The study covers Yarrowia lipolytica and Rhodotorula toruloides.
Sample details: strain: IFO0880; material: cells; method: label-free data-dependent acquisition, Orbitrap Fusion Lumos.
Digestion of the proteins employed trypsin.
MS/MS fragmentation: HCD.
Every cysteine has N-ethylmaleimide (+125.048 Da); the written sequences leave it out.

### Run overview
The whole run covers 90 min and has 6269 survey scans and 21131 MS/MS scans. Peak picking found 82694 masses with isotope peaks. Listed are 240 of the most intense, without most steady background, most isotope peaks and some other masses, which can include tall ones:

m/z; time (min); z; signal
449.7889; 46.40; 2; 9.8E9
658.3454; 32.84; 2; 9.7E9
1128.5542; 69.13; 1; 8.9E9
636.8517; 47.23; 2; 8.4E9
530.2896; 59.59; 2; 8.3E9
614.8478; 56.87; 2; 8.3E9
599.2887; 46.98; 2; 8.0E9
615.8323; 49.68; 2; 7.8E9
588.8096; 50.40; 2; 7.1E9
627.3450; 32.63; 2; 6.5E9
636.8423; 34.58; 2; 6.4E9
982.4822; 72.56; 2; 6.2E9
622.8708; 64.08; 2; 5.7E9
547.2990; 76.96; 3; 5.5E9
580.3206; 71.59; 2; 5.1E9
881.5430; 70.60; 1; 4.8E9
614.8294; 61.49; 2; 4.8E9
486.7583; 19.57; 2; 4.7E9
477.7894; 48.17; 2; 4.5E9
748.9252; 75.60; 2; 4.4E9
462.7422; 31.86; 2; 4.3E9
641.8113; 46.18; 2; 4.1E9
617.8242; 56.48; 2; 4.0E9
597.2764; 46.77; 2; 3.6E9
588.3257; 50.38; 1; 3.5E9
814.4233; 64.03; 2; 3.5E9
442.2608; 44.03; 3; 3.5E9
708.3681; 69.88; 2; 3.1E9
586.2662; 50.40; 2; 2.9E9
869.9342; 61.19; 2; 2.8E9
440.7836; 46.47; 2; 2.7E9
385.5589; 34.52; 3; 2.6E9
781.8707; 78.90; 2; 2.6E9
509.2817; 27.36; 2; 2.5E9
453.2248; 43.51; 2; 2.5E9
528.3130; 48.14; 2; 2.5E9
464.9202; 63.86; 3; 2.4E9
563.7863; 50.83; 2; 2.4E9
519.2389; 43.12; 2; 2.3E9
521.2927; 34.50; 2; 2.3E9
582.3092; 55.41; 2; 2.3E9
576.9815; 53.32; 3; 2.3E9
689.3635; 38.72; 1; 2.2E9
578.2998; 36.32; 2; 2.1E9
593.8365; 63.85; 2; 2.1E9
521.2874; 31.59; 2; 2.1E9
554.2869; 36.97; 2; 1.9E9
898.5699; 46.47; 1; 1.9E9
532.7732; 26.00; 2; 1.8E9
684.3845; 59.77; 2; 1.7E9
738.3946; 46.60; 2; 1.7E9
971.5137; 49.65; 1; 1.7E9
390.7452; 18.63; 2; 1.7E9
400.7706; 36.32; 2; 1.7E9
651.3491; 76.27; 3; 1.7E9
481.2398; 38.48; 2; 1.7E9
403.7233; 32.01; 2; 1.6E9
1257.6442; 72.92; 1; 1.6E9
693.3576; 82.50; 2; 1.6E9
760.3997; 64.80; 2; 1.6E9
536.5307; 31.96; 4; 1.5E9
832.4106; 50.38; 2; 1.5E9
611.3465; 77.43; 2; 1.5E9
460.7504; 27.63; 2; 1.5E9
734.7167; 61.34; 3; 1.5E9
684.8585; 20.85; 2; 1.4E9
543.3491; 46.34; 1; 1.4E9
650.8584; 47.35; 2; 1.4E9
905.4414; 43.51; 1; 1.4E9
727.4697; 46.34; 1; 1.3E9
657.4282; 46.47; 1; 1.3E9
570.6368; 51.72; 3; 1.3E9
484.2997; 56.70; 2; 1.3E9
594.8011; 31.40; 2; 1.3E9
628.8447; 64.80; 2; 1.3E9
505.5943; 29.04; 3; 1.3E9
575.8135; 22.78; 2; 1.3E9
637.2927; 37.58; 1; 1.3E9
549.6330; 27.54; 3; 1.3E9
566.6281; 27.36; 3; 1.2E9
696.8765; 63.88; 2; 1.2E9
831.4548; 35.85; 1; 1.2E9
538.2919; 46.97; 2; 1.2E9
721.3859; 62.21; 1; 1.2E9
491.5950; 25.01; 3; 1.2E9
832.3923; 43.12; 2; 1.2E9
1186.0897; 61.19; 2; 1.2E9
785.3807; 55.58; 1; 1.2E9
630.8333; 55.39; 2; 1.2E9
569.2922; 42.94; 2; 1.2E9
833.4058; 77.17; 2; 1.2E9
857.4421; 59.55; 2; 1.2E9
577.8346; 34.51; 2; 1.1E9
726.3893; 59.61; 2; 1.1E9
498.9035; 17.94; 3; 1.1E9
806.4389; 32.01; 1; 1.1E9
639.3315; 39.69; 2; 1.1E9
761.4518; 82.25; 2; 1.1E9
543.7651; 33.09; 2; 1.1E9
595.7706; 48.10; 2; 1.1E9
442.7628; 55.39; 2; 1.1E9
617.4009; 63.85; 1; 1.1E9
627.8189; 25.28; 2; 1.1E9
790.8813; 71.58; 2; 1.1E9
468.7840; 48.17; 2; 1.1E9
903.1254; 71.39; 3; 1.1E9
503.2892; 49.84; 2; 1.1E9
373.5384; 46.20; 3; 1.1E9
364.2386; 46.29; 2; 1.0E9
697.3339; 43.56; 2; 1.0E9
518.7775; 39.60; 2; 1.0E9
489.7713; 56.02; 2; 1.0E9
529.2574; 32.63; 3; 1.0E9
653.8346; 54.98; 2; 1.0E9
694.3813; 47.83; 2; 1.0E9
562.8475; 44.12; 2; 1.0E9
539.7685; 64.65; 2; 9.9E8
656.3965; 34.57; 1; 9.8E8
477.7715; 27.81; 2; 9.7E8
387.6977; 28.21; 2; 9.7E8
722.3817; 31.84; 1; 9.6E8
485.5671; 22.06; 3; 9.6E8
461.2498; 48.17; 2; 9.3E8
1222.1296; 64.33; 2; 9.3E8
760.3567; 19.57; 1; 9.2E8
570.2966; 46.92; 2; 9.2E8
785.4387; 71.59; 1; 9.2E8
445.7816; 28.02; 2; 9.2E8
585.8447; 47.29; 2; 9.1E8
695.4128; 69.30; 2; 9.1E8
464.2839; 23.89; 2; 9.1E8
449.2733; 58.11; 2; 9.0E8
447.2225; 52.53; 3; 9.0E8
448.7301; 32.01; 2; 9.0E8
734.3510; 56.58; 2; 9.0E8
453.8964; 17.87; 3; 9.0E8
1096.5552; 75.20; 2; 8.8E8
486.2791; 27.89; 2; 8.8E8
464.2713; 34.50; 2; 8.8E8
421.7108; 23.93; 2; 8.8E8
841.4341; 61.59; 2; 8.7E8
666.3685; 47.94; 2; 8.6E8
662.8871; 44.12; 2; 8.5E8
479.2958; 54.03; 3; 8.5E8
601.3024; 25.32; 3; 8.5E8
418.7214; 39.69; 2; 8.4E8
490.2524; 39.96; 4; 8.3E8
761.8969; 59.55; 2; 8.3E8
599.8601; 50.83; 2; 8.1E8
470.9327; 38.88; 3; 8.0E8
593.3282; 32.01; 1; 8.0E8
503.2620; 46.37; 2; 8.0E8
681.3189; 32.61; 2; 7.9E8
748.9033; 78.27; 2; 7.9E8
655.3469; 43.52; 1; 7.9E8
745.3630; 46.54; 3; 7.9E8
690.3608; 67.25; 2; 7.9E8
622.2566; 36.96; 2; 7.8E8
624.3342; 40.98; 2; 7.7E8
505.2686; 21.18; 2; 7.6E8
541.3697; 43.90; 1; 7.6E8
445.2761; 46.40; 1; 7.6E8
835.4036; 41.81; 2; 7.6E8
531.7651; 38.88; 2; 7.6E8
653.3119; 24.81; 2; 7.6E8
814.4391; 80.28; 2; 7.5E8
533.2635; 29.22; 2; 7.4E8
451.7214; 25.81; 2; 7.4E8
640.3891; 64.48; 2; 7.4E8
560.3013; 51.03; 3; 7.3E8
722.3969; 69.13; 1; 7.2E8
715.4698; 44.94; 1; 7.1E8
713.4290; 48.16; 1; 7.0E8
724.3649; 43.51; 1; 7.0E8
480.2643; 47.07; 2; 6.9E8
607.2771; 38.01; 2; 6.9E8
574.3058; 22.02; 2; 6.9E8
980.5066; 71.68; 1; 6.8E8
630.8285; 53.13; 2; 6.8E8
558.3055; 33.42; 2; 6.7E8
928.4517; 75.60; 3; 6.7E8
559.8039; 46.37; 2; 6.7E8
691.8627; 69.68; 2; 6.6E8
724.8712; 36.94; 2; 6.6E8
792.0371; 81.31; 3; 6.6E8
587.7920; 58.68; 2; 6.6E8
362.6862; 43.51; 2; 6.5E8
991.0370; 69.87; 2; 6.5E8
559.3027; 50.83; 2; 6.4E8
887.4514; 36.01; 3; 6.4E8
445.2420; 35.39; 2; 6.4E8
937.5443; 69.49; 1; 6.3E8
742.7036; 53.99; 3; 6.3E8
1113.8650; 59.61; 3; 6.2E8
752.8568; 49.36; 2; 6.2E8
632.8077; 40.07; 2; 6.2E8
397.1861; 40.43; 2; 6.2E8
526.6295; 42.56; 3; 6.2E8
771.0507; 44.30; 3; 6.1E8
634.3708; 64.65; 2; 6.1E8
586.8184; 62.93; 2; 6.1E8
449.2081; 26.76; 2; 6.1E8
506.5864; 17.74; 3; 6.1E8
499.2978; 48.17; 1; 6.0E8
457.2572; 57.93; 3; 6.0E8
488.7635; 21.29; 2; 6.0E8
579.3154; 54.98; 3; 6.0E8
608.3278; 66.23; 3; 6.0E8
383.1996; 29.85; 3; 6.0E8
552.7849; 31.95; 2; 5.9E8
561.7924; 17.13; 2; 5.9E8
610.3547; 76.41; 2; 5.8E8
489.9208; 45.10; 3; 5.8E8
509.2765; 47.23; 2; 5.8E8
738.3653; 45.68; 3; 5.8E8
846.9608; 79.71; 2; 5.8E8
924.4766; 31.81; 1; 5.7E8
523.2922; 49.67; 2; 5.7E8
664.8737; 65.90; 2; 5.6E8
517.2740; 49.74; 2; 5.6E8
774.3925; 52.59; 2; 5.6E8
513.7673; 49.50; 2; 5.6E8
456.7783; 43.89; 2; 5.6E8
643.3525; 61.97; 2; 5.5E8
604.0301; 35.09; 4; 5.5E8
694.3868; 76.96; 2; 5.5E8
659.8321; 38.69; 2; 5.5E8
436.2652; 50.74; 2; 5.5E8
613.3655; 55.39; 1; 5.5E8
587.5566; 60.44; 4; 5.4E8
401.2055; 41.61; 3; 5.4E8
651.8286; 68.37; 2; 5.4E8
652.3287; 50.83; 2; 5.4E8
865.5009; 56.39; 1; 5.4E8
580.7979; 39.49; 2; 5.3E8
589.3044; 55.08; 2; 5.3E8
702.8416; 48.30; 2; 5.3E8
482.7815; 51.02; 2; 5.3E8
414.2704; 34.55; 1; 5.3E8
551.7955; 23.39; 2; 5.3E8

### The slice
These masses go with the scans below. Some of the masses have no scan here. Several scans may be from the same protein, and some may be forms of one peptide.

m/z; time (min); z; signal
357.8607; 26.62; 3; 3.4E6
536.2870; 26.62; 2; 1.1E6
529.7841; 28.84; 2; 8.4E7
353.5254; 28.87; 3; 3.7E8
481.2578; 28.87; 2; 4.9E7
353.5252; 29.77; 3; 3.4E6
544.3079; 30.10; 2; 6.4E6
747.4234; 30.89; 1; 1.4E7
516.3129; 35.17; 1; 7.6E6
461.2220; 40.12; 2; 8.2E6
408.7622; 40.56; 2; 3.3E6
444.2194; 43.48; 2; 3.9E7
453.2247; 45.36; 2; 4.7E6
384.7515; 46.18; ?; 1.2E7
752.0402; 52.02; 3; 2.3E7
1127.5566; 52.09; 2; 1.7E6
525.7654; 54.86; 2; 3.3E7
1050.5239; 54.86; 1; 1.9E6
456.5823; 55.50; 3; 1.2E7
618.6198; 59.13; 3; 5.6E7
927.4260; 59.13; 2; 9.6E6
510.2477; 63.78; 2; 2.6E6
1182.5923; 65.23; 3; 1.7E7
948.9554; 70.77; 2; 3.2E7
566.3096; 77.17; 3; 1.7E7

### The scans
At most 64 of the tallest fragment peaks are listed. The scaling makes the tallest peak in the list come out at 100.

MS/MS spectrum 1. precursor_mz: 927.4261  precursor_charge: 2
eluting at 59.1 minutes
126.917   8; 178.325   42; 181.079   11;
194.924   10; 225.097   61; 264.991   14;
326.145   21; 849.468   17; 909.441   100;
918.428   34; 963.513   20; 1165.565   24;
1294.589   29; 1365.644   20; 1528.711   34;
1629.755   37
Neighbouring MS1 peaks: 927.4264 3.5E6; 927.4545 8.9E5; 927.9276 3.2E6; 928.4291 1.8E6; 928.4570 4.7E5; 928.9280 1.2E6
Assignments: 849.47 y7, 963.51 y8 +N, 1165.57 y10 +SD, 1294.59 y11 +E, 1365.64 y12 +A, 1528.71 y13 +Y, 1629.76 y14 +T, 225.10 b2 +SH, 326.15 b3 +T, 918.43 parent-H2O^2+
Assignment: SHTYAESDNPFIVMSR
Certainty: 90%
From: Mitochondrial import inner membrane translocase subunit TIM44 (RHTO0S_01e15258g, A0A061AEZ6)

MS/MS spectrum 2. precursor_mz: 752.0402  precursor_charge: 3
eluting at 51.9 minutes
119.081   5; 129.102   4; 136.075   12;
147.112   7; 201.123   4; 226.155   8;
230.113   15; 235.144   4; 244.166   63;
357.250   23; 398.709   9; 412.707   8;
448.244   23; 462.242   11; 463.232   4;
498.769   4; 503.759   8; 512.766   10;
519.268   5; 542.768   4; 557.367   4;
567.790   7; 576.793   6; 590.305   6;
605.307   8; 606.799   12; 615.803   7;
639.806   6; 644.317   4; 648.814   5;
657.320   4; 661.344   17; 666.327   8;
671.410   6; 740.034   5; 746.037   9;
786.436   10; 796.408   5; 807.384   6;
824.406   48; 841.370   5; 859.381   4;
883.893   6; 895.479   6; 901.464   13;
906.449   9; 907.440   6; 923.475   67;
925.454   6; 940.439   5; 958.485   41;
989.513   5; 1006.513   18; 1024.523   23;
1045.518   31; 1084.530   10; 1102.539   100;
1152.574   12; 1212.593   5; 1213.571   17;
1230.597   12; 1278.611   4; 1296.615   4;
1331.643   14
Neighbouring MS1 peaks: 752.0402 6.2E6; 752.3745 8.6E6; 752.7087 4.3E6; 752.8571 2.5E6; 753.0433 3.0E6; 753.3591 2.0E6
Assignments: 147.11 y1 +K, 244.17 y2 +P, 357.25 y3 +L, 557.37 y5 +SI, 671.41 y6 +N, 786.44 y7 +D, 901.46 y8 +D, 958.49 y9 +G, 1045.52 y10 +S, 1102.54 y11 +G, 1230.60 y12 +Q, 615.80 y12^2+, 1331.64 y13 +T, 666.33 y13^2+, 519.27 b5, 590.31 b6 +A, 661.34 b7 +A, 824.41 b8 +Y, 412.71 b8^2+, 923.48 b9 +V, 462.24 b9^2+, 1024.52 b10 +T, 512.77 b10^2+, 1152.57 b11 +Q, 576.79 b11^2+, 605.31 b12^2+ +G, 129.10 y1-H2O, 226.16 y2-H2O, 1084.53 y11-H2O, 542.77 y11-H2O^2+, 1212.59 y12-H2O, 1213.57 y12-NH3, 606.80 y12-H2O^2+, 657.32 y13-H2O^2+, 644.32 b7-NH3, 807.38 b8-NH3, 906.45 b9-NH3, 1006.51 b10-H2O, 503.76 b10-H2O^2+, 567.79 b11-H2O^2+, 883.89 b18-H2O^2+, 940.44 b19-H2O^2+, 796.41 a8, 895.48 a9, 746.04 parent-H2O^3+, 201.12 internal-VT, 230.11 internal-TQ, 136.08 Y immonium
Assignment: GPLNHAAYVTQGSGDDNSILPK
Certainty: 99%
From: BY PROTMAP: gi|472580749|gb|EMS18527.1| AMP-activated protein kinase beta subunit [Rhodosporidium toruloides NP11] gi|647402975|emb|CDR49163.1| RHTO0S23e02014g1_1 [Rhodosporidium toruloides] (FGENESH: predicted gene_1.14, A0A0K3C5N9)

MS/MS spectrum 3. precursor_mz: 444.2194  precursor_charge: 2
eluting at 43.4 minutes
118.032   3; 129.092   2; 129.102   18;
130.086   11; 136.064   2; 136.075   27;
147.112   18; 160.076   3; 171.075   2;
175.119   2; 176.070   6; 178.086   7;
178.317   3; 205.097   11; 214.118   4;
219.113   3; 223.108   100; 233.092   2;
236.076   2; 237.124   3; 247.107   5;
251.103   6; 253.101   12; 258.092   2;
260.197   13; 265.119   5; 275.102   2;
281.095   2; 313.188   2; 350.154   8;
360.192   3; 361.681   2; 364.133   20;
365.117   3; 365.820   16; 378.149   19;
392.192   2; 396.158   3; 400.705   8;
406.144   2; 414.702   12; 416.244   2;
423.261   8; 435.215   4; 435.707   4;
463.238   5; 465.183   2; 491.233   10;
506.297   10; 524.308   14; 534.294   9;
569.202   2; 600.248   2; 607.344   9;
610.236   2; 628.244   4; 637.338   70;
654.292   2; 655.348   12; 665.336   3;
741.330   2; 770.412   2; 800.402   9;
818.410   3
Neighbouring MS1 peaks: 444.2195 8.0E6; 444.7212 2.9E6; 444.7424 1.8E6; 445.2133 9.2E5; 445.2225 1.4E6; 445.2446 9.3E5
Assignments: 147.11 y1 +K, 260.20 y2 +L, 423.26 y3 +Y, 506.30 y4 +T[-18.0106], 637.34 y5 +M, 800.40 y6 +Y, 400.71 y6^2+, 251.10 b2 +SY, 465.18 b4 +MT[-18.0106], 628.24 b5 +Y, 741.33 b6 +L, 129.10 y1-H2O, 130.09 y1-NH3, 392.19 y6-NH3^2+, 233.09 b2-H2O, 364.13 b3-H2O, 610.24 b5-H2O, 223.11 a2, 600.25 a5, 435.22 parent-H2O^2+, 435.71 parent-NH3^2+, 219.11 internal-T[-18.0106]Y-CO, 247.11 internal-T[-18.0106]Y, 360.19 internal-T[-18.0106]YL, 378.15 internal-YMT[-18.0106], 491.23 internal-MT[-18.0106]YL, 136.08 Y immonium
Assignment: SYMT[-18.0106]YLK
Certainty: 50%
Other contenders: S[-18.0106]YMTYLK (25%)
From: Translationally-controlled tumor protein homolog (FGENESH: predicted gene_1.141, A0A0K3C766), if the peptide is right

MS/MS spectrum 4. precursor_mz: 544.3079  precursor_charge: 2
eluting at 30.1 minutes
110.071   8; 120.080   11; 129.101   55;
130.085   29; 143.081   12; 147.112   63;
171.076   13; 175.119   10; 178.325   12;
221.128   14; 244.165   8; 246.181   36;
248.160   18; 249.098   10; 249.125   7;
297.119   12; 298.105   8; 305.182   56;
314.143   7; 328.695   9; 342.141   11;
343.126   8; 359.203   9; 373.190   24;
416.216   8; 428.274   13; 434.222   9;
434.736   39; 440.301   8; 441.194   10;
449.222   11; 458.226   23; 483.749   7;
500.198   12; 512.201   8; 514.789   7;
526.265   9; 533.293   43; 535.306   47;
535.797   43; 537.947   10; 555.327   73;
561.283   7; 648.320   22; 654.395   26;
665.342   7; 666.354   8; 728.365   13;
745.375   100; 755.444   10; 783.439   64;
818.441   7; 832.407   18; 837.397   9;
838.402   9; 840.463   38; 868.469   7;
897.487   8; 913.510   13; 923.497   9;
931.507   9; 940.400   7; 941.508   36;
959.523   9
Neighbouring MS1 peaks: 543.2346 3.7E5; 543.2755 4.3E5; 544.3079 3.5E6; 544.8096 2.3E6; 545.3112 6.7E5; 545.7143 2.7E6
Assignments: 147.11 y1 +K, 248.16 y2 +T, 305.18 y3 +G, 434.22 y4 +E, 533.29 y5 +V, 648.32 y6 +D, 818.44 y8 +AV, 931.51 y9 +L, 440.30 b4, 555.33 b5 +D, 654.40 b6 +V, 783.44 b7 +E, 840.46 b8 +G, 941.51 b9 +T, 129.10 y1-H2O, 130.09 y1-NH3, 416.22 y4-H2O, 913.51 y9-H2O, 923.50 b9-H2O, 755.44 a7, 535.31 parent-H2O^2+, 535.80 parent-NH3^2+
Assignment: RLAVDVEGTK
Certainty: 99%
From: BY PROTMAP: gi|647402938|emb|CDR49126.1| RHTO0S23e01178g1_1 [Rhodosporidium toruloides] (FGENESH: predicted gene_1.48, A0A0K3C6B6)

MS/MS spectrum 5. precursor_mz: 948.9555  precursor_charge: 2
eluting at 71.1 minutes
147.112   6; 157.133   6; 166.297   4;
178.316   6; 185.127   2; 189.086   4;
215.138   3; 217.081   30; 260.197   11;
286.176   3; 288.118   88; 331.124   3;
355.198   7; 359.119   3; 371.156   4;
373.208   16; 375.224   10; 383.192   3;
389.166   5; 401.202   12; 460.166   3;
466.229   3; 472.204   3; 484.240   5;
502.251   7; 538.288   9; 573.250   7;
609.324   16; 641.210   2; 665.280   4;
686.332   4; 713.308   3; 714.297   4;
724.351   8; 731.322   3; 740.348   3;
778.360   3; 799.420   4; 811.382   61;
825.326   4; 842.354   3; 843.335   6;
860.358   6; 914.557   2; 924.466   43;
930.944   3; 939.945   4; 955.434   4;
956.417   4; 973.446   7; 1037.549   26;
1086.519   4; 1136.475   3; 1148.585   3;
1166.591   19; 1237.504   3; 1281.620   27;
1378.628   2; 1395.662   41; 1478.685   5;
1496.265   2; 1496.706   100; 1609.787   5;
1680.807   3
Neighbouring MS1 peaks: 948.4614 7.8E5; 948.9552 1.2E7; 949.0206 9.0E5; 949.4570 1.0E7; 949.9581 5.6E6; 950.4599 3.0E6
Assignments: 147.11 y1 +K, 260.20 y2 +L, 375.22 y3 +D, 538.29 y4 +Y, 609.32 y5 +A, 724.35 y6 +D, 811.38 y7 +S, 924.47 y8 +I, 1037.55 y9 +L, 1166.59 y10 +E, 1281.62 y11 +D, 1395.66 y12 +N, 1496.71 y13 +T, 1609.79 y14 +I, 217.08 b2 +TD, 288.12 b3 +A, 401.20 b4 +I, 502.25 b5 +T, 731.32 b7 +ND, 860.36 b8 +E, 973.45 b9 +L, 1086.52 b10 +I, 1148.59 y10-H2O, 1378.63 y12-NH3, 740.35 y13-NH3^2+, 383.19 b4-H2O, 484.24 b5-H2O, 713.31 b7-H2O, 714.30 b7-NH3, 842.35 b8-H2O, 843.34 b8-NH3, 955.43 b9-H2O, 956.42 b9-NH3, 189.09 a2, 373.21 a4, 939.95 parent-H2O^2+, 157.13 internal-AI-CO, 185.13 internal-AI, 215.14 internal-IT, 286.18 internal-AIT, 331.12 internal-TND, 359.12 internal-NDE, 460.17 internal-TNDE, 472.20 internal-NDEL
Assignment: TDAITNDELISDAYDLK
Certainty: 99%
From: Translationally-controlled tumor protein homolog (FGENESH: predicted gene_1.141, A0A0K3C766)

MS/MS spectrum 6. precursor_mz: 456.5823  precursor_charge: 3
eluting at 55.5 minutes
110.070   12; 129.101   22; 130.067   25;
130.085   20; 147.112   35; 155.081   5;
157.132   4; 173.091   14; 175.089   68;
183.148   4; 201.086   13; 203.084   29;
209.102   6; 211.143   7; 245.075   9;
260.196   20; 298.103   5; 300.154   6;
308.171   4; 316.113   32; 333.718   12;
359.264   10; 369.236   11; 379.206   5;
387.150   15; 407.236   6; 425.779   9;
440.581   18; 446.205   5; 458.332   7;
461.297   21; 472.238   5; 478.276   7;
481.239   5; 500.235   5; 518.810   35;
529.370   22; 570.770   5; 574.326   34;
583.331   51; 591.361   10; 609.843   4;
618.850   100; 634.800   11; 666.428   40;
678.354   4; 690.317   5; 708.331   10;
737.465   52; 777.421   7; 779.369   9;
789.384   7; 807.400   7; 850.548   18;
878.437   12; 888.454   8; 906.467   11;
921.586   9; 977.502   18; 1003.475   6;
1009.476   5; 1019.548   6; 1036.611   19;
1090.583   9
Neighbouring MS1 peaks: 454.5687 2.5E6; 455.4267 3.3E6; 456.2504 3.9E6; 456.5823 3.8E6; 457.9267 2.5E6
Assignments: 147.11 y1 +K, 260.20 y2 +L, 359.26 y3 +V, 458.33 y4 +V, 529.37 y5 +A, 666.43 y6 +H, 333.72 y6^2+, 737.47 y7 +A, 369.24 y7^2+, 850.55 y8 +L, 425.78 y8^2+, 921.59 y9 +A, 461.30 y9^2+, 1036.61 y10 +D, 518.81 y10^2+, 583.33 y11^2+ +E, 618.85 y12^2+ +A, 203.08 b2 +MA, 1009.48 b10, 129.10 y1-H2O, 130.09 y1-NH3, 574.33 y11-H2O^2+, 609.84 y12-H2O^2+, 175.09 a2, 173.09 internal-AE-CO, 201.09 internal-AE, 209.10 internal-AH, 245.08 internal-ED, 298.10 internal-AED-H2O, 300.15 internal-DAL, 308.17 internal-HAV, 316.11 internal-AED, 379.21 internal-AHAV, 387.15 internal-AEDA, 407.24 internal-HAVV, 110.07 H immonium
Assignment: MAEDALAHAVVLK
Certainty: 99%
From: BY PROTMAP: gi|647402938|emb|CDR49126.1| RHTO0S23e01178g1_1 [Rhodosporidium toruloides] (FGENESH: predicted gene_1.48, A0A0K3C6B6)

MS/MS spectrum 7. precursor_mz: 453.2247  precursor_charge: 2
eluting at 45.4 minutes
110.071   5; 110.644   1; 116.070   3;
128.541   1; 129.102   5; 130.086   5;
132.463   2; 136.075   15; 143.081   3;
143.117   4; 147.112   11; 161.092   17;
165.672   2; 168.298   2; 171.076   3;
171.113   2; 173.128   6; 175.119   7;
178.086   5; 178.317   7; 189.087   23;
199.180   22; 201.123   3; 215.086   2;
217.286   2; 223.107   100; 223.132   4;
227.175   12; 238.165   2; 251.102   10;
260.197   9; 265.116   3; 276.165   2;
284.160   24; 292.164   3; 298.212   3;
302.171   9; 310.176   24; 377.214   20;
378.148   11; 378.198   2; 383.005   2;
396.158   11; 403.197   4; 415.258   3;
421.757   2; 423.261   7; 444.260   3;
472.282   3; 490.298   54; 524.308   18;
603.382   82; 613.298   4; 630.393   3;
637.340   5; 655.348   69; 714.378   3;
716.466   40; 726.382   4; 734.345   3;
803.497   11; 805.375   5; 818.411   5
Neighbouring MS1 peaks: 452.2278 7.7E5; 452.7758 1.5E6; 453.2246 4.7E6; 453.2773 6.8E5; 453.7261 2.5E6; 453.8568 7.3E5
Assignments: 147.11 y1 +K, 260.20 y2 +L, 423.26 y3 +Y, 524.31 y4 +T, 655.35 y5 +M, 818.41 y6 +Y, 251.10 b2 +SY, 129.10 y1-H2O, 130.09 y1-NH3, 637.34 y5-H2O, 223.11 a2, 378.15 internal-YMT-H2O, 396.16 internal-YMT, 136.08 Y immonium
Assignment: SYMTYLK
Certainty: 99%
From: Translationally-controlled tumor protein homolog (FGENESH: predicted gene_1.141, A0A0K3C766)

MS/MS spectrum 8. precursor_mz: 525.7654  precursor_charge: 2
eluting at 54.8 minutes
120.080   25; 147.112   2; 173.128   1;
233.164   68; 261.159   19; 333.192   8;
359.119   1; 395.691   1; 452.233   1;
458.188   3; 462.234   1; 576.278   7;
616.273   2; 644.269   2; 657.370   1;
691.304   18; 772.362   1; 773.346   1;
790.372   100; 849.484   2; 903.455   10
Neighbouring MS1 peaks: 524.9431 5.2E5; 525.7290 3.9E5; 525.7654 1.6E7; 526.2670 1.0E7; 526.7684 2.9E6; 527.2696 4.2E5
Assignments: 147.11 y1 +K, 333.19 y2 +W, 462.23 y3 +E, 576.28 y4 +N, 691.30 y5 +D, 790.37 y6 +V, 395.69 y6^2+, 903.46 y7 +I, 452.23 y7^2+, 261.16 b2 +FI, 772.36 y6-H2O, 773.35 y6-NH3, 233.16 a2, 359.12 internal-DNE, 458.19 internal-VDNE, 120.08 F immonium
Assignment: FIVDNEWK
Certainty: 99%
From: BY PROTMAP: gi|472580749|gb|EMS18527.1| AMP-activated protein kinase beta subunit [Rhodosporidium toruloides NP11] gi|647402975|emb|CDR49163.1| RHTO0S23e02014g1_1 [Rhodosporidium toruloides] (FGENESH: predicted gene_1.14, A0A0K3C5N9)

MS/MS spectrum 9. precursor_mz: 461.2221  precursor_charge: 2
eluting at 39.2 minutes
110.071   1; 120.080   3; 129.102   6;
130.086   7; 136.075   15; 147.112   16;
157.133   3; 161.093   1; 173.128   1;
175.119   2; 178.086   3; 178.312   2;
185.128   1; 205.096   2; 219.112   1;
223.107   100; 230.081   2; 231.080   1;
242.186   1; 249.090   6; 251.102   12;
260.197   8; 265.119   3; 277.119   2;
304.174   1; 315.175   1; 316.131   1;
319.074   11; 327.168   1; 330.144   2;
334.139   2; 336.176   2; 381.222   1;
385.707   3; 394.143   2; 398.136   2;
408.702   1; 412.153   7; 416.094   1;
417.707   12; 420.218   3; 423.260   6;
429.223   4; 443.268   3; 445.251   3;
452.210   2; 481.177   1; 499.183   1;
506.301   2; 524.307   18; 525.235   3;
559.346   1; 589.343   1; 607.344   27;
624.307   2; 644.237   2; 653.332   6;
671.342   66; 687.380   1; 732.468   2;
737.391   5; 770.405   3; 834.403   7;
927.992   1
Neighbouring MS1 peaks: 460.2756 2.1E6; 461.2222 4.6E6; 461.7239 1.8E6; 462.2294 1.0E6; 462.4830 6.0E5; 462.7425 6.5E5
Against scan 7, this peptide measures about 15.99 Da heavier. Recurring here: that scan's b2, y1, y2, y3 and y4. Moved by the same mass: that scan's y5 to 671.34, y6 to 834.40.
Assignments: 147.11 y1 +K, 260.20 y2 +L, 423.26 y3 +Y, 524.31 y4 +T, 671.34 y5 +M[+15.9949], 336.18 y5^2+, 834.40 y6 +Y, 417.71 y6^2+, 251.10 b2 +SY, 398.14 b3 +M[+15.9949], 499.18 b4 +T, 129.10 y1-H2O, 130.09 y1-NH3, 242.19 y2-H2O, 506.30 y4-H2O, 607.34 y5-CH4SO, 653.33 y5-H2O, 304.17 y5-CH4SO^2+, 327.17 y5-H2O^2+, 770.41 y6-CH4SO, 385.71 y6-CH4SO^2+, 408.70 y6-H2O^2+, 334.14 b3-CH4SO, 481.18 b4-H2O, 644.24 b5-H2O, 223.11 a2, 429.22 parent-CH4SO^2+, 231.08 internal-M[+15.9949]T-H2O, 249.09 internal-M[+15.9949]T, 265.12 internal-TY, 394.14 internal-YM[+15.9949]T-H2O, 412.15 internal-YM[+15.9949]T, 525.24 internal-M[+15.9949]TYL, 136.08 Y immonium
Assignment: SYM[+15.9949]TYLK
Certainty: 99%
From: Translationally-controlled tumor protein homolog (FGENESH: predicted gene_1.141, A0A0K3C766)

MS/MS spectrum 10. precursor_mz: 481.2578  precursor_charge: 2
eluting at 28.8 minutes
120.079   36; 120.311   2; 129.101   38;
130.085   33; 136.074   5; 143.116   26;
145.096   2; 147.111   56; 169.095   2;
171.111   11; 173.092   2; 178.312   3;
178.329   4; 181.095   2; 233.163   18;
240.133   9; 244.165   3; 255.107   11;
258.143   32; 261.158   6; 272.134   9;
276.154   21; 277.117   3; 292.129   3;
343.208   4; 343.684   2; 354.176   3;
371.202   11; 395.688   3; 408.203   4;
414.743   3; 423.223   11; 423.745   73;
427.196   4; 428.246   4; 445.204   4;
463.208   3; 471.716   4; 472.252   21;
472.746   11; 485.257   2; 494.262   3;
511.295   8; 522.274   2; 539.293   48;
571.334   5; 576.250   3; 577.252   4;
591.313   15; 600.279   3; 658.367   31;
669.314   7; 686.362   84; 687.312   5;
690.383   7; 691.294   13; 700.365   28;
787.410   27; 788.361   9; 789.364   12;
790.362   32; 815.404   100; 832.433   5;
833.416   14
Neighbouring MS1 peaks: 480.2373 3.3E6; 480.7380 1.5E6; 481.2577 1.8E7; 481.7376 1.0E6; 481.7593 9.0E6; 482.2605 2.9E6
Assignments: 147.11 y1 +K, 276.15 y2 +E, 423.22 y3 +F, 494.26 y4 +A, 591.31 y5 +P, 690.38 y6 +V, 423.75 y7^2+ +R, 272.13 b2 +DR, 371.20 b3 +V, 539.29 b5 +PA, 686.36 b6 +F, 343.68 b6^2+, 815.40 b7 +E, 408.20 b7^2+, 129.10 y1-H2O, 130.09 y1-NH3, 258.14 y2-H2O, 414.74 y7-H2O^2+, 255.11 b2-NH3, 354.18 b3-NH3, 343.21 a3, 511.30 a5, 658.37 a6, 787.41 a7, 472.25 parent-H2O^2+, 472.75 parent-NH3^2+, 169.10 internal-PA, 277.12 internal-FE, 445.20 internal-PAFE, 120.08 F immonium
Assignment: DRVPAFEK
Certainty: 99%
From: Translationally-controlled tumor protein homolog (FGENESH: predicted gene_1.141, A0A0K3C766)

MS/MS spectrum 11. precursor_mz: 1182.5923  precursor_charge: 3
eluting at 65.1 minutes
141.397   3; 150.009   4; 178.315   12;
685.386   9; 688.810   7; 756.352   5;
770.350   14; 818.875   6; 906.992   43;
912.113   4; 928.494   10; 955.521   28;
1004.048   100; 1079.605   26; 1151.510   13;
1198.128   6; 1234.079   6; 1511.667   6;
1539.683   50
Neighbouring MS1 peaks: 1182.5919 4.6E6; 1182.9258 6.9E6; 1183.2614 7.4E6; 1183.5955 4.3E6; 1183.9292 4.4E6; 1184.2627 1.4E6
Assignments: 685.39 y6, 1079.61 y10, 906.99 y18^2+, 955.52 y19^2+ +P, 1004.05 y20^2+ +P, 1198.13 y23^2+ +PQY, 1151.51 b10, 688.81 b12^2+ +PQ, 1539.68 b13 +Y, 770.35 b13^2+, 818.88 b14^2+ +P, 1234.08 b23^2+
Assignment: YPNPTHDTPQPQYPPPPPSAGVQPPSLPAQLEK
Certainty: 60%
From: BY PROTMAP: gi|472580749|gb|EMS18527.1| AMP-activated protein kinase beta subunit [Rhodosporidium toruloides NP11] gi|647402975|emb|CDR49163.1| RHTO0S23e02014g1_1 [Rhodosporidium toruloides] (FGENESH: predicted gene_1.14, A0A0K3C5N9), if the peptide is right

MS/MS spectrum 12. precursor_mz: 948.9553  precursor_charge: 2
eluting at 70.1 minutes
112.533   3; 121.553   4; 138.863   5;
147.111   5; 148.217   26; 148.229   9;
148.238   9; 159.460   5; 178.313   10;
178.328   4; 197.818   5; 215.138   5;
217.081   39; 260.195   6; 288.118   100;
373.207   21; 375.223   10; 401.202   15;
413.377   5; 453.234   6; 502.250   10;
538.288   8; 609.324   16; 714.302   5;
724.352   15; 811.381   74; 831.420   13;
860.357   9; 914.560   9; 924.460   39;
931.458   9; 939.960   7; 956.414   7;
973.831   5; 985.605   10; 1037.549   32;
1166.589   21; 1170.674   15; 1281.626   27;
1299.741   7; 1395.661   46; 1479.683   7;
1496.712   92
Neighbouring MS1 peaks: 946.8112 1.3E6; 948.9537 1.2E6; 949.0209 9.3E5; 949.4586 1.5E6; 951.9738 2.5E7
Same precursor as scan 5. Recurring here: that scan's y6, y7, y8, y9, y10, y11, y12 and y13.
Assignments: 147.11 y1 +K, 260.20 y2 +L, 375.22 y3 +D, 538.29 y4 +Y, 609.32 y5 +A, 724.35 y6 +D, 811.38 y7 +S, 924.46 y8 +I, 1037.55 y9 +L, 1166.59 y10 +E, 1281.63 y11 +D, 1395.66 y12 +N, 1496.71 y13 +T, 217.08 b2 +TD, 288.12 b3 +A, 401.20 b4 +I, 502.25 b5 +T, 860.36 b8 +NDE, 1479.68 y13-NH3, 714.30 b7-NH3, 956.41 b9-NH3, 373.21 a4, 939.96 parent-H2O^2+, 215.14 internal-IT
Assignment: TDAITNDELISDAYDLK
Certainty: 99%
From: Translationally-controlled tumor protein homolog (FGENESH: predicted gene_1.141, A0A0K3C766)

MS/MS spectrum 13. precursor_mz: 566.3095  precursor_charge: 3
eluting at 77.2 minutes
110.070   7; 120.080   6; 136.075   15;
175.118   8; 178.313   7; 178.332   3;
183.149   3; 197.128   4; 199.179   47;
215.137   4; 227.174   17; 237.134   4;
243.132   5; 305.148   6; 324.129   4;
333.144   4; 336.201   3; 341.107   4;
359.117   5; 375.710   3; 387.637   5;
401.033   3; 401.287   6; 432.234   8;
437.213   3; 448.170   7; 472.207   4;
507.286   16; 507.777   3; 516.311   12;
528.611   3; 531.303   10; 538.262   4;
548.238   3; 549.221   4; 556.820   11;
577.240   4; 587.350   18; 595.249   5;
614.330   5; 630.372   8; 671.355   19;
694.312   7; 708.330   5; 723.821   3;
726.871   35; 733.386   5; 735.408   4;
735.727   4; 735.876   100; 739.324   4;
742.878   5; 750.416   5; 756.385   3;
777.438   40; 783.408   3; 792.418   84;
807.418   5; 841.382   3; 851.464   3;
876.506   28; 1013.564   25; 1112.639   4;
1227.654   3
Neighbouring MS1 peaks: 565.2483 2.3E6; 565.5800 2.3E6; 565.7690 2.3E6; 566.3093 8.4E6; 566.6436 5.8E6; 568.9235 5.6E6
Assignments: 175.12 y1 +R, 432.23 y3 +AW, 531.30 y4 +V, 630.37 y5 +V, 777.44 y6 +F, 876.51 y7 +V, 1013.56 y8 +H, 507.29 y8^2+, 1112.64 y9 +V, 556.82 y9^2+, 1227.65 y10 +D, 614.33 y10^2+, 671.36 y11^2+ +N, 735.88 y12^2+ +E, 792.42 y13^2+ +L, 528.61 y13^3+, 227.17 b2 +IL, 726.87 y12-H2O^2+, 783.41 y13-H2O^2+, 199.18 a2, 215.14 internal-LE-CO, 237.13 internal-VH, 243.13 internal-LE, 336.20 internal-VHV, 341.11 internal-END-H2O, 359.12 internal-END, 110.07 H immonium, 120.08 F immonium
Assignment: ILENDVHVFVVAWR
Certainty: 99%
From: Mitochondrial import inner membrane translocase subunit TIM44 (RHTO0S_01e15258g, A0A061AEZ6)

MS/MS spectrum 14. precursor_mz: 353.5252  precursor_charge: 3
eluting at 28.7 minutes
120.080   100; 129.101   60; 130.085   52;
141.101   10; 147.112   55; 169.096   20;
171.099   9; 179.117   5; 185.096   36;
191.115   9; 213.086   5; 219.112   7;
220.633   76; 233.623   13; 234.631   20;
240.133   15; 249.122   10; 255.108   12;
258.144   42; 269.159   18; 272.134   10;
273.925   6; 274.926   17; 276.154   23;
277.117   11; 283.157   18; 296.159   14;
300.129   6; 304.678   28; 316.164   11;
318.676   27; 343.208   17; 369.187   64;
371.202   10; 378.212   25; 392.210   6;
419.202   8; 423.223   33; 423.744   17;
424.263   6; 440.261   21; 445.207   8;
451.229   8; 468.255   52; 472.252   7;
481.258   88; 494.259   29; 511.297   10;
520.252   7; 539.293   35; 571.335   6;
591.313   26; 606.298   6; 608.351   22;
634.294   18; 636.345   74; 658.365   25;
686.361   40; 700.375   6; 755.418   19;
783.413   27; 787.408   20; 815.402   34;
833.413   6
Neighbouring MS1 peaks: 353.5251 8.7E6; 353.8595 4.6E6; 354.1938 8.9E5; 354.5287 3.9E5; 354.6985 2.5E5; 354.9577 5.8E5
Compared with scan 10, the neutral mass is about 97.05 Da heavier. The two peak together, so the shorter may have broken off the longer in the ion source. Recurring here: scan 10's y1, y2, y3, y4, y5 and y7^2+. Shifted by that mass, divided by the ion's charge: that scan's b2 to 369.19 (b3 here), b3 to 468.26 (b4 here), b5 to 636.35 (b6 here), b6 to 783.41 (b7 here), b6^2+ to 392.21 (b7^2+ here).
Assignments: 147.11 y1 +K, 276.15 y2 +E, 423.22 y3 +F, 494.26 y4 +A, 591.31 y5 +P, 296.16 y5^2+, 423.74 y7^2+ +RV, 481.26 y8^2+ +D, 213.09 b2 +PD, 369.19 b3 +R, 185.10 b3^2+, 468.26 b4 +V, 234.63 b4^2+, 283.16 b5^2+ +P, 636.35 b6 +A, 318.68 b6^2+, 783.41 b7 +F, 392.21 b7^2+, 129.10 y1-H2O, 130.09 y1-NH3, 258.14 y2-H2O, 472.25 y8-H2O^2+, 451.23 b4-NH3, 440.26 a4, 608.35 a6, 755.42 a7, 141.10 internal-PA-CO, 169.10 internal-PA, 219.11 internal-AF, 249.12 internal-FE-CO, 272.13 internal-DR, 277.12 internal-FE, 316.16 internal-PAF, 371.20 internal-DRV, 424.26 internal-RVPA, 445.21 internal-PAFE, 120.08 F immonium
Assignment: PDRVPAFEK
Certainty: 99%
From: Translationally-controlled tumor protein homolog (FGENESH: predicted gene_1.141, A0A0K3C766)

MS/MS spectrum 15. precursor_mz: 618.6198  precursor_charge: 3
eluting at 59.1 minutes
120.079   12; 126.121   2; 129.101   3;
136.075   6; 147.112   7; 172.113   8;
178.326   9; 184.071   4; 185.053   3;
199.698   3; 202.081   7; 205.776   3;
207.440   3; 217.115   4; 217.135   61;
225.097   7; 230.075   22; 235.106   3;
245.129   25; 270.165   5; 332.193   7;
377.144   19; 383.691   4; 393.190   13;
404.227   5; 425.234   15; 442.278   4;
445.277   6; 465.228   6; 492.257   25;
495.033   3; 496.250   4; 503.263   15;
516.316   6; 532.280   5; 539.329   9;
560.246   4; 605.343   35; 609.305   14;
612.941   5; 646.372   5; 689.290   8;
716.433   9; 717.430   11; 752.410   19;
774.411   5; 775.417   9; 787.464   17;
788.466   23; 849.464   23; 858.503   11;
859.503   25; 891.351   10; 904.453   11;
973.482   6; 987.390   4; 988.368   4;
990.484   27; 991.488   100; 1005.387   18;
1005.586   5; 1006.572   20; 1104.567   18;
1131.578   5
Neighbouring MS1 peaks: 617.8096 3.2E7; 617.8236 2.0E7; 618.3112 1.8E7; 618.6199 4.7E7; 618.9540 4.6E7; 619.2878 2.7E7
Assignments: 393.19 y3 +MSR, 492.26 y4 +V, 605.34 y5 +I, 752.41 y6 +F, 849.46 y7 +P, 425.23 y7^2+, 225.10 b2 +SH, 560.25 b5 +TYA, 689.29 b6 +E, 891.35 b8 +SD, 1005.39 b9 +N, 988.37 b9-NH3, 612.94 parent-NH3^3+, 120.08 F immonium, 136.08 Y immonium
Assignment: SHTYAESDNPFIVMSR
Certainty: 99%
From: Mitochondrial import inner membrane translocase subunit TIM44 (RHTO0S_01e15258g, A0A061AEZ6)

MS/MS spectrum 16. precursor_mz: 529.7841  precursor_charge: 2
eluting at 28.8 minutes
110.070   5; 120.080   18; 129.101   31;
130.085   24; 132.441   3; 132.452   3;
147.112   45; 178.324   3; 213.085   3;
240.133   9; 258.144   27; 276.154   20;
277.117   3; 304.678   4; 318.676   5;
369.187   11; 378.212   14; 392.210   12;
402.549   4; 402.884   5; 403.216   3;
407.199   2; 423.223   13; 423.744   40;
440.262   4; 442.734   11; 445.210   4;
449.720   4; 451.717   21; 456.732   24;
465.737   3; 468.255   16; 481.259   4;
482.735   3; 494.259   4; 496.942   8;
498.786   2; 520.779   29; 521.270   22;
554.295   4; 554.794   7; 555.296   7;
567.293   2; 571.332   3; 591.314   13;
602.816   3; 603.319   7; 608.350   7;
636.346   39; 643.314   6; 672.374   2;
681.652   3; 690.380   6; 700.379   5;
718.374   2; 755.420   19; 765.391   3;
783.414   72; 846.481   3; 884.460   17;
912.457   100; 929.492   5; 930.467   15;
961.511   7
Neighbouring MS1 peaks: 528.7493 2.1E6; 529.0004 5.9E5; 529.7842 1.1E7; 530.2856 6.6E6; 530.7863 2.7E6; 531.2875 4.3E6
The same neutral mass as scan 14, in a different charge state and at about the same time. Recurring here: scan 14's b7^2+, y1, y2, y3, y4, y5, y7^2+ and y8^2+.
Assignments: 147.11 y1 +K, 276.15 y2 +E, 423.22 y3 +F, 494.26 y4 +A, 591.31 y5 +P, 690.38 y6 +V, 846.48 y7 +R, 423.74 y7^2+, 961.51 y8 +D, 481.26 y8^2+, 213.09 b2 +PD, 369.19 b3 +R, 468.26 b4 +V, 636.35 b6 +PA, 318.68 b6^2+, 783.41 b7 +F, 392.21 b7^2+, 912.46 b8 +E, 456.73 b8^2+, 129.10 y1-H2O, 130.09 y1-NH3, 258.14 y2-H2O, 672.37 y6-H2O, 440.26 a4, 608.35 a6, 755.42 a7, 884.46 a8, 520.78 parent-H2O^2+, 521.27 parent-NH3^2+, 277.12 internal-FE, 445.21 internal-PAFE, 120.08 F immonium
Assignment: PDRVPAFEK
Certainty: 99%
From: Translationally-controlled tumor protein homolog (FGENESH: predicted gene_1.141, A0A0K3C766)

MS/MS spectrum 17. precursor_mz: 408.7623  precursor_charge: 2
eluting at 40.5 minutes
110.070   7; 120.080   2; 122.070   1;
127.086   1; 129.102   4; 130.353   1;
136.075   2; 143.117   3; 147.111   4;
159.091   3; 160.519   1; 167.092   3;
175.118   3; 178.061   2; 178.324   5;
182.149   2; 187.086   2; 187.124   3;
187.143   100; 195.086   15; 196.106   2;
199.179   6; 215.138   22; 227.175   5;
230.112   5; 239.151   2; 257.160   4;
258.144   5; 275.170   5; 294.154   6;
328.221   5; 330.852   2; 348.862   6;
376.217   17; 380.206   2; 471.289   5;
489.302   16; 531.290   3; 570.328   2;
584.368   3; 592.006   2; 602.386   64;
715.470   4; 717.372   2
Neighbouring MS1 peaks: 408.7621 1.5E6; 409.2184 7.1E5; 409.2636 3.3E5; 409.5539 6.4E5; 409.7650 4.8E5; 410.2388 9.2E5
Assignments: 147.11 y1 +K, 275.17 y2 +Q, 376.22 y3 +T, 489.30 y4 +L, 602.39 y5 +L, 715.47 y6 +L, 215.14 b2 +TL, 328.22 b3 +L, 129.10 y1-H2O, 257.16 y2-H2O, 258.14 y2-NH3, 471.29 y4-H2O, 584.37 y5-H2O, 187.14 a2, 199.18 internal-LL-CO, 227.18 internal-LL, 230.11 internal-TQ
Assignment: TLLLTQK
Certainty: 99%
From: BY PROTMAP: gi|647402938|emb|CDR49126.1| RHTO0S23e01178g1_1 [Rhodosporidium toruloides] (FGENESH: predicted gene_1.48, A0A0K3C6B6)

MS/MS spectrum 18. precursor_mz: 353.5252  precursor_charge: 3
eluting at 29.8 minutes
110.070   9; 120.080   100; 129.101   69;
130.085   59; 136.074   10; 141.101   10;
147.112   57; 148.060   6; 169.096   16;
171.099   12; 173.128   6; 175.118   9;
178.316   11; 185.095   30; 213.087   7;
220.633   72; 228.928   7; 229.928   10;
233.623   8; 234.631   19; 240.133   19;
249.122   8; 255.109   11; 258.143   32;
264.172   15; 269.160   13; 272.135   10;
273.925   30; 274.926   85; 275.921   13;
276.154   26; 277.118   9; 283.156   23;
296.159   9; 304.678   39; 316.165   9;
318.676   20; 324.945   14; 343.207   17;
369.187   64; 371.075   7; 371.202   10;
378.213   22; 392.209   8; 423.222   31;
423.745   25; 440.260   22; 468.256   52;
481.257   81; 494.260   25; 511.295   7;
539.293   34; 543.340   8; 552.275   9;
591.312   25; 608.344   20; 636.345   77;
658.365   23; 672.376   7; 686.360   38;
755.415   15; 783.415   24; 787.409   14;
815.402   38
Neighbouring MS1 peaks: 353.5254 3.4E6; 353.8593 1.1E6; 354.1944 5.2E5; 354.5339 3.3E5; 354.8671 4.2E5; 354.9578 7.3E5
The same precursor as scan 14. Shared peaks include scan 14's y1, y2, y3, y4, y5, y5^2+, y7^2+ and y8^2+.
Assignments: 147.11 y1 +K, 276.15 y2 +E, 423.22 y3 +F, 494.26 y4 +A, 591.31 y5 +P, 296.16 y5^2+, 423.75 y7^2+ +RV, 481.26 y8^2+ +D, 213.09 b2 +PD, 369.19 b3 +R, 185.10 b3^2+, 468.26 b4 +V, 234.63 b4^2+, 283.16 b5^2+ +P, 636.35 b6 +A, 318.68 b6^2+, 783.42 b7 +F, 392.21 b7^2+, 129.10 y1-H2O, 130.09 y1-NH3, 258.14 y2-H2O, 672.38 y6-H2O, 440.26 a4, 755.42 a7, 141.10 internal-PA-CO, 169.10 internal-PA, 249.12 internal-FE-CO, 272.14 internal-DR, 277.12 internal-FE, 316.17 internal-PAF, 371.20 internal-DRV, 120.08 F immonium
Assignment: PDRVPAFEK
Certainty: 99%
From: Translationally-controlled tumor protein homolog (FGENESH: predicted gene_1.141, A0A0K3C766)

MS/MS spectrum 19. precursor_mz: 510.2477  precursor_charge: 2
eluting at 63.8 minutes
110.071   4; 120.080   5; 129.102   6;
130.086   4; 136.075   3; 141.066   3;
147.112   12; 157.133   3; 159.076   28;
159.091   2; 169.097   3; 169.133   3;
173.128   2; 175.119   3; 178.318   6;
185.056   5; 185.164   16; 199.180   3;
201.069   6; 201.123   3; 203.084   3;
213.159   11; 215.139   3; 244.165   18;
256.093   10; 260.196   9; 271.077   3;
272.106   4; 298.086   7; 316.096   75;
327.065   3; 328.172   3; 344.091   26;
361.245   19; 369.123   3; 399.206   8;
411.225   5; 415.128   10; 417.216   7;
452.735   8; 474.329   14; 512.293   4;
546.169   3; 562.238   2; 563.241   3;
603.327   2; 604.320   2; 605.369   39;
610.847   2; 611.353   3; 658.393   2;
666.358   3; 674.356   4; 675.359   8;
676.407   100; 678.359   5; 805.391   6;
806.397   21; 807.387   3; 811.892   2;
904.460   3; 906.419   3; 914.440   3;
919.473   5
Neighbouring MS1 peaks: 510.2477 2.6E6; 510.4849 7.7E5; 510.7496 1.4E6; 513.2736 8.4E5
Assignments: 147.11 y1 +K, 260.20 y2 +I, 361.25 y3 +T, 474.33 y4 +I, 605.37 y5 +M, 676.41 y6 +A, 904.46 y7 +C, 452.74 y7^2+, 344.09 b2 +DC, 415.13 b3 +A, 546.17 b4 +M, 129.10 y1-H2O, 130.09 y1-NH3, 658.39 y6-H2O, 316.10 a2, 203.08 internal-AM, 215.14 internal-IT, 417.22 internal-AMIT
Assignment: DCAMITIK
Certainty: 99%
From: Translationally-controlled tumor protein homolog (FGENESH: predicted gene_1.141, A0A0K3C766)

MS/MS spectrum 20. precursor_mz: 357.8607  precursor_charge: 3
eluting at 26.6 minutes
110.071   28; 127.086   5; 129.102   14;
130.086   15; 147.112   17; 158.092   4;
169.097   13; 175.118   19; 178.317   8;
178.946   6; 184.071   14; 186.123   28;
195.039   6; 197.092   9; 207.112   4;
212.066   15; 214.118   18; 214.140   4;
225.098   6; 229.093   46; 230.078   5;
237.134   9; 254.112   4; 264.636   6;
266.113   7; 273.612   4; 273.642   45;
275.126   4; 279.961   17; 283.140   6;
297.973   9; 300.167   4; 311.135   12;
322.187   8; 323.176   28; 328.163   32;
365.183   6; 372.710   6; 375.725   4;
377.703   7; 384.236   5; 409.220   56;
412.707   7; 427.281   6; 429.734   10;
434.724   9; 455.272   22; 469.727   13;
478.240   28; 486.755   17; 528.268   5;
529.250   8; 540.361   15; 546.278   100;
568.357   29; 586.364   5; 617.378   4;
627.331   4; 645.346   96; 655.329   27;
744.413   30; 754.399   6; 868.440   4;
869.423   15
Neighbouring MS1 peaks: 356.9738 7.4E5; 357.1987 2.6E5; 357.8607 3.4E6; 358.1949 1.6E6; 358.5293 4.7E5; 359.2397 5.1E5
Assignments: 175.12 y1 +R, 322.19 y2 +F, 409.22 y3 +S, 546.28 y4 +H, 273.64 y4^2+, 645.35 y5 +V, 323.18 y5^2+, 744.41 y6 +V, 372.71 y6^2+, 429.73 y7^2+ +N, 486.76 y8^2+ +N, 214.12 b2 +VN, 328.16 b3 +N, 158.09 y1-NH3, 528.27 y4-H2O, 529.25 y4-NH3, 264.64 y4-H2O^2+, 627.33 y5-H2O, 478.24 y8-NH3^2+, 197.09 b2-NH3, 311.14 b3-NH3, 186.12 a2, 300.17 a3, 225.10 internal-HS, 229.09 internal-NN, 237.13 internal-VH, 110.07 H immonium
Assignment: VNNVVHSFR
Certainty: 99%
From: Translationally-controlled tumor protein homolog (FGENESH: predicted gene_1.141, A0A0K3C766)

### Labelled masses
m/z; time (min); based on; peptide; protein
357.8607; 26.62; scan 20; VNNVVHSFR; Translationally-controlled tumor protein homolog (A0A0K3C766)
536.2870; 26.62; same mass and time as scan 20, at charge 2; VNNVVHSFR; Translationally-controlled tumor protein homolog (A0A0K3C766)
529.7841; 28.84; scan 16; PDRVPAFEK; Translationally-controlled tumor protein homolog (A0A0K3C766)
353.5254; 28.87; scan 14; PDRVPAFEK; Translationally-controlled tumor protein homolog (A0A0K3C766)
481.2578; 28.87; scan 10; DRVPAFEK; Translationally-controlled tumor protein homolog (A0A0K3C766)
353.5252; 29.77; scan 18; PDRVPAFEK; Translationally-controlled tumor protein homolog (A0A0K3C766)
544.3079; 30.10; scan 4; RLAVDVEGTK; BY PROTMAP: gi|647402938|emb|CDR49126.1| RHTO0S23e01178g1_1 [Rhodosporidium toruloides] (A0A0K3C6B6)
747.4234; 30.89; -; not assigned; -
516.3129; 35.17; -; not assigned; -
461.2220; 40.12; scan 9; SYM[+15.9949]TYLK; Translationally-controlled tumor protein homolog (A0A0K3C766)
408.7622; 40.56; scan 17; TLLLTQK; BY PROTMAP: gi|647402938|emb|CDR49126.1| RHTO0S23e01178g1_1 [Rhodosporidium toruloides] (A0A0K3C6B6)
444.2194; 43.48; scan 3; SYMT[-18.0106]YLK (only a guess); Translationally-controlled tumor protein homolog (A0A0K3C766), if the peptide is right
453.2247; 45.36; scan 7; SYMTYLK; Translationally-controlled tumor protein homolog (A0A0K3C766)
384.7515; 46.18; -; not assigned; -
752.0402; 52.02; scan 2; GPLNHAAYVTQGSGDDNSILPK; BY PROTMAP: gi|472580749|gb|EMS18527.1| AMP-activated protein kinase beta subunit [Rhodosporidium toruloides NP11] gi|647402975|emb|CDR49163.1| RHTO0S23e02014g1_1 [Rhodosporidium toruloides] (A0A0K3C5N9)
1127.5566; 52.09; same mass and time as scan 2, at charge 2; GPLNHAAYVTQGSGDDNSILPK; BY PROTMAP: gi|472580749|gb|EMS18527.1| AMP-activated protein kinase beta subunit [Rhodosporidium toruloides NP11] gi|647402975|emb|CDR49163.1| RHTO0S23e02014g1_1 [Rhodosporidium toruloides] (A0A0K3C5N9)
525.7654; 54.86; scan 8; FIVDNEWK; BY PROTMAP: gi|472580749|gb|EMS18527.1| AMP-activated protein kinase beta subunit [Rhodosporidium toruloides NP11] gi|647402975|emb|CDR49163.1| RHTO0S23e02014g1_1 [Rhodosporidium toruloides] (A0A0K3C5N9)
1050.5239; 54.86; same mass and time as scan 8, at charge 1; FIVDNEWK; BY PROTMAP: gi|472580749|gb|EMS18527.1| AMP-activated protein kinase beta subunit [Rhodosporidium toruloides NP11] gi|647402975|emb|CDR49163.1| RHTO0S23e02014g1_1 [Rhodosporidium toruloides] (A0A0K3C5N9)
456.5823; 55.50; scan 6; MAEDALAHAVVLK; BY PROTMAP: gi|647402938|emb|CDR49126.1| RHTO0S23e01178g1_1 [Rhodosporidium toruloides] (A0A0K3C6B6)
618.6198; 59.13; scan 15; SHTYAESDNPFIVMSR; Mitochondrial import inner membrane translocase subunit TIM44 (A0A061AEZ6)
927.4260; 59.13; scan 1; SHTYAESDNPFIVMSR; Mitochondrial import inner membrane translocase subunit TIM44 (A0A061AEZ6)
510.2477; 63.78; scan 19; DCAMITIK; Translationally-controlled tumor protein homolog (A0A0K3C766)
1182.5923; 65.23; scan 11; YPNPTHDTPQPQYPPPPPSAGVQPPSLPAQLEK (uncertain); BY PROTMAP: gi|472580749|gb|EMS18527.1| AMP-activated protein kinase beta subunit [Rhodosporidium toruloides NP11] gi|647402975|emb|CDR49163.1| RHTO0S23e02014g1_1 [Rhodosporidium toruloides] (A0A0K3C5N9), if the peptide is right
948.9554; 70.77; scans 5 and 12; TDAITNDELISDAYDLK; Translationally-controlled tumor protein homolog (A0A0K3C766)
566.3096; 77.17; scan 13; ILENDVHVFVVAWR; Mitochondrial import inner membrane translocase subunit TIM44 (A0A061AEZ6)

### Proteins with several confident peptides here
- Scans 1, 13 and 15: 2 peptides of Mitochondrial import inner membrane translocase subunit TIM44 (RHTO0S_01e15258g, A0A061AEZ6). These scans cover residues 282-297 and 398-411 of its 468 residues.
- Scans 2 and 8: 2 peptides of BY PROTMAP: gi|472580749|gb|EMS18527.1| AMP-activated protein kinase beta subunit [Rhodosporidium toruloides NP11] gi|647402975|emb|CDR49163.1| RHTO0S23e02014g1_1 [Rhodosporidium toruloides] (FGENESH: predicted gene_1.14, A0A0K3C5N9). These scans cover residues 556-563 and 739-760 of its 799 residues. Scan 11 may belong here too.
- Scans 4, 6 and 17: 3 peptides of BY PROTMAP: gi|647402938|emb|CDR49126.1| RHTO0S23e01178g1_1 [Rhodosporidium toruloides] (FGENESH: predicted gene_1.48, A0A0K3C6B6). These scans cover residues 234-240, 875-887 and 1435-1444 of its 1628 residues.
- Scans 5, 7, 9, 10, 12, 14, 16, 18, 19 and 20: 6 peptides of Translationally-controlled tumor protein homolog (FGENESH: predicted gene_1.141, A0A0K3C766). These scans cover residues 5-21, 31-38, 64-72, 82-88 and 103-111 of its 167 residues. Scan 3 may belong here too.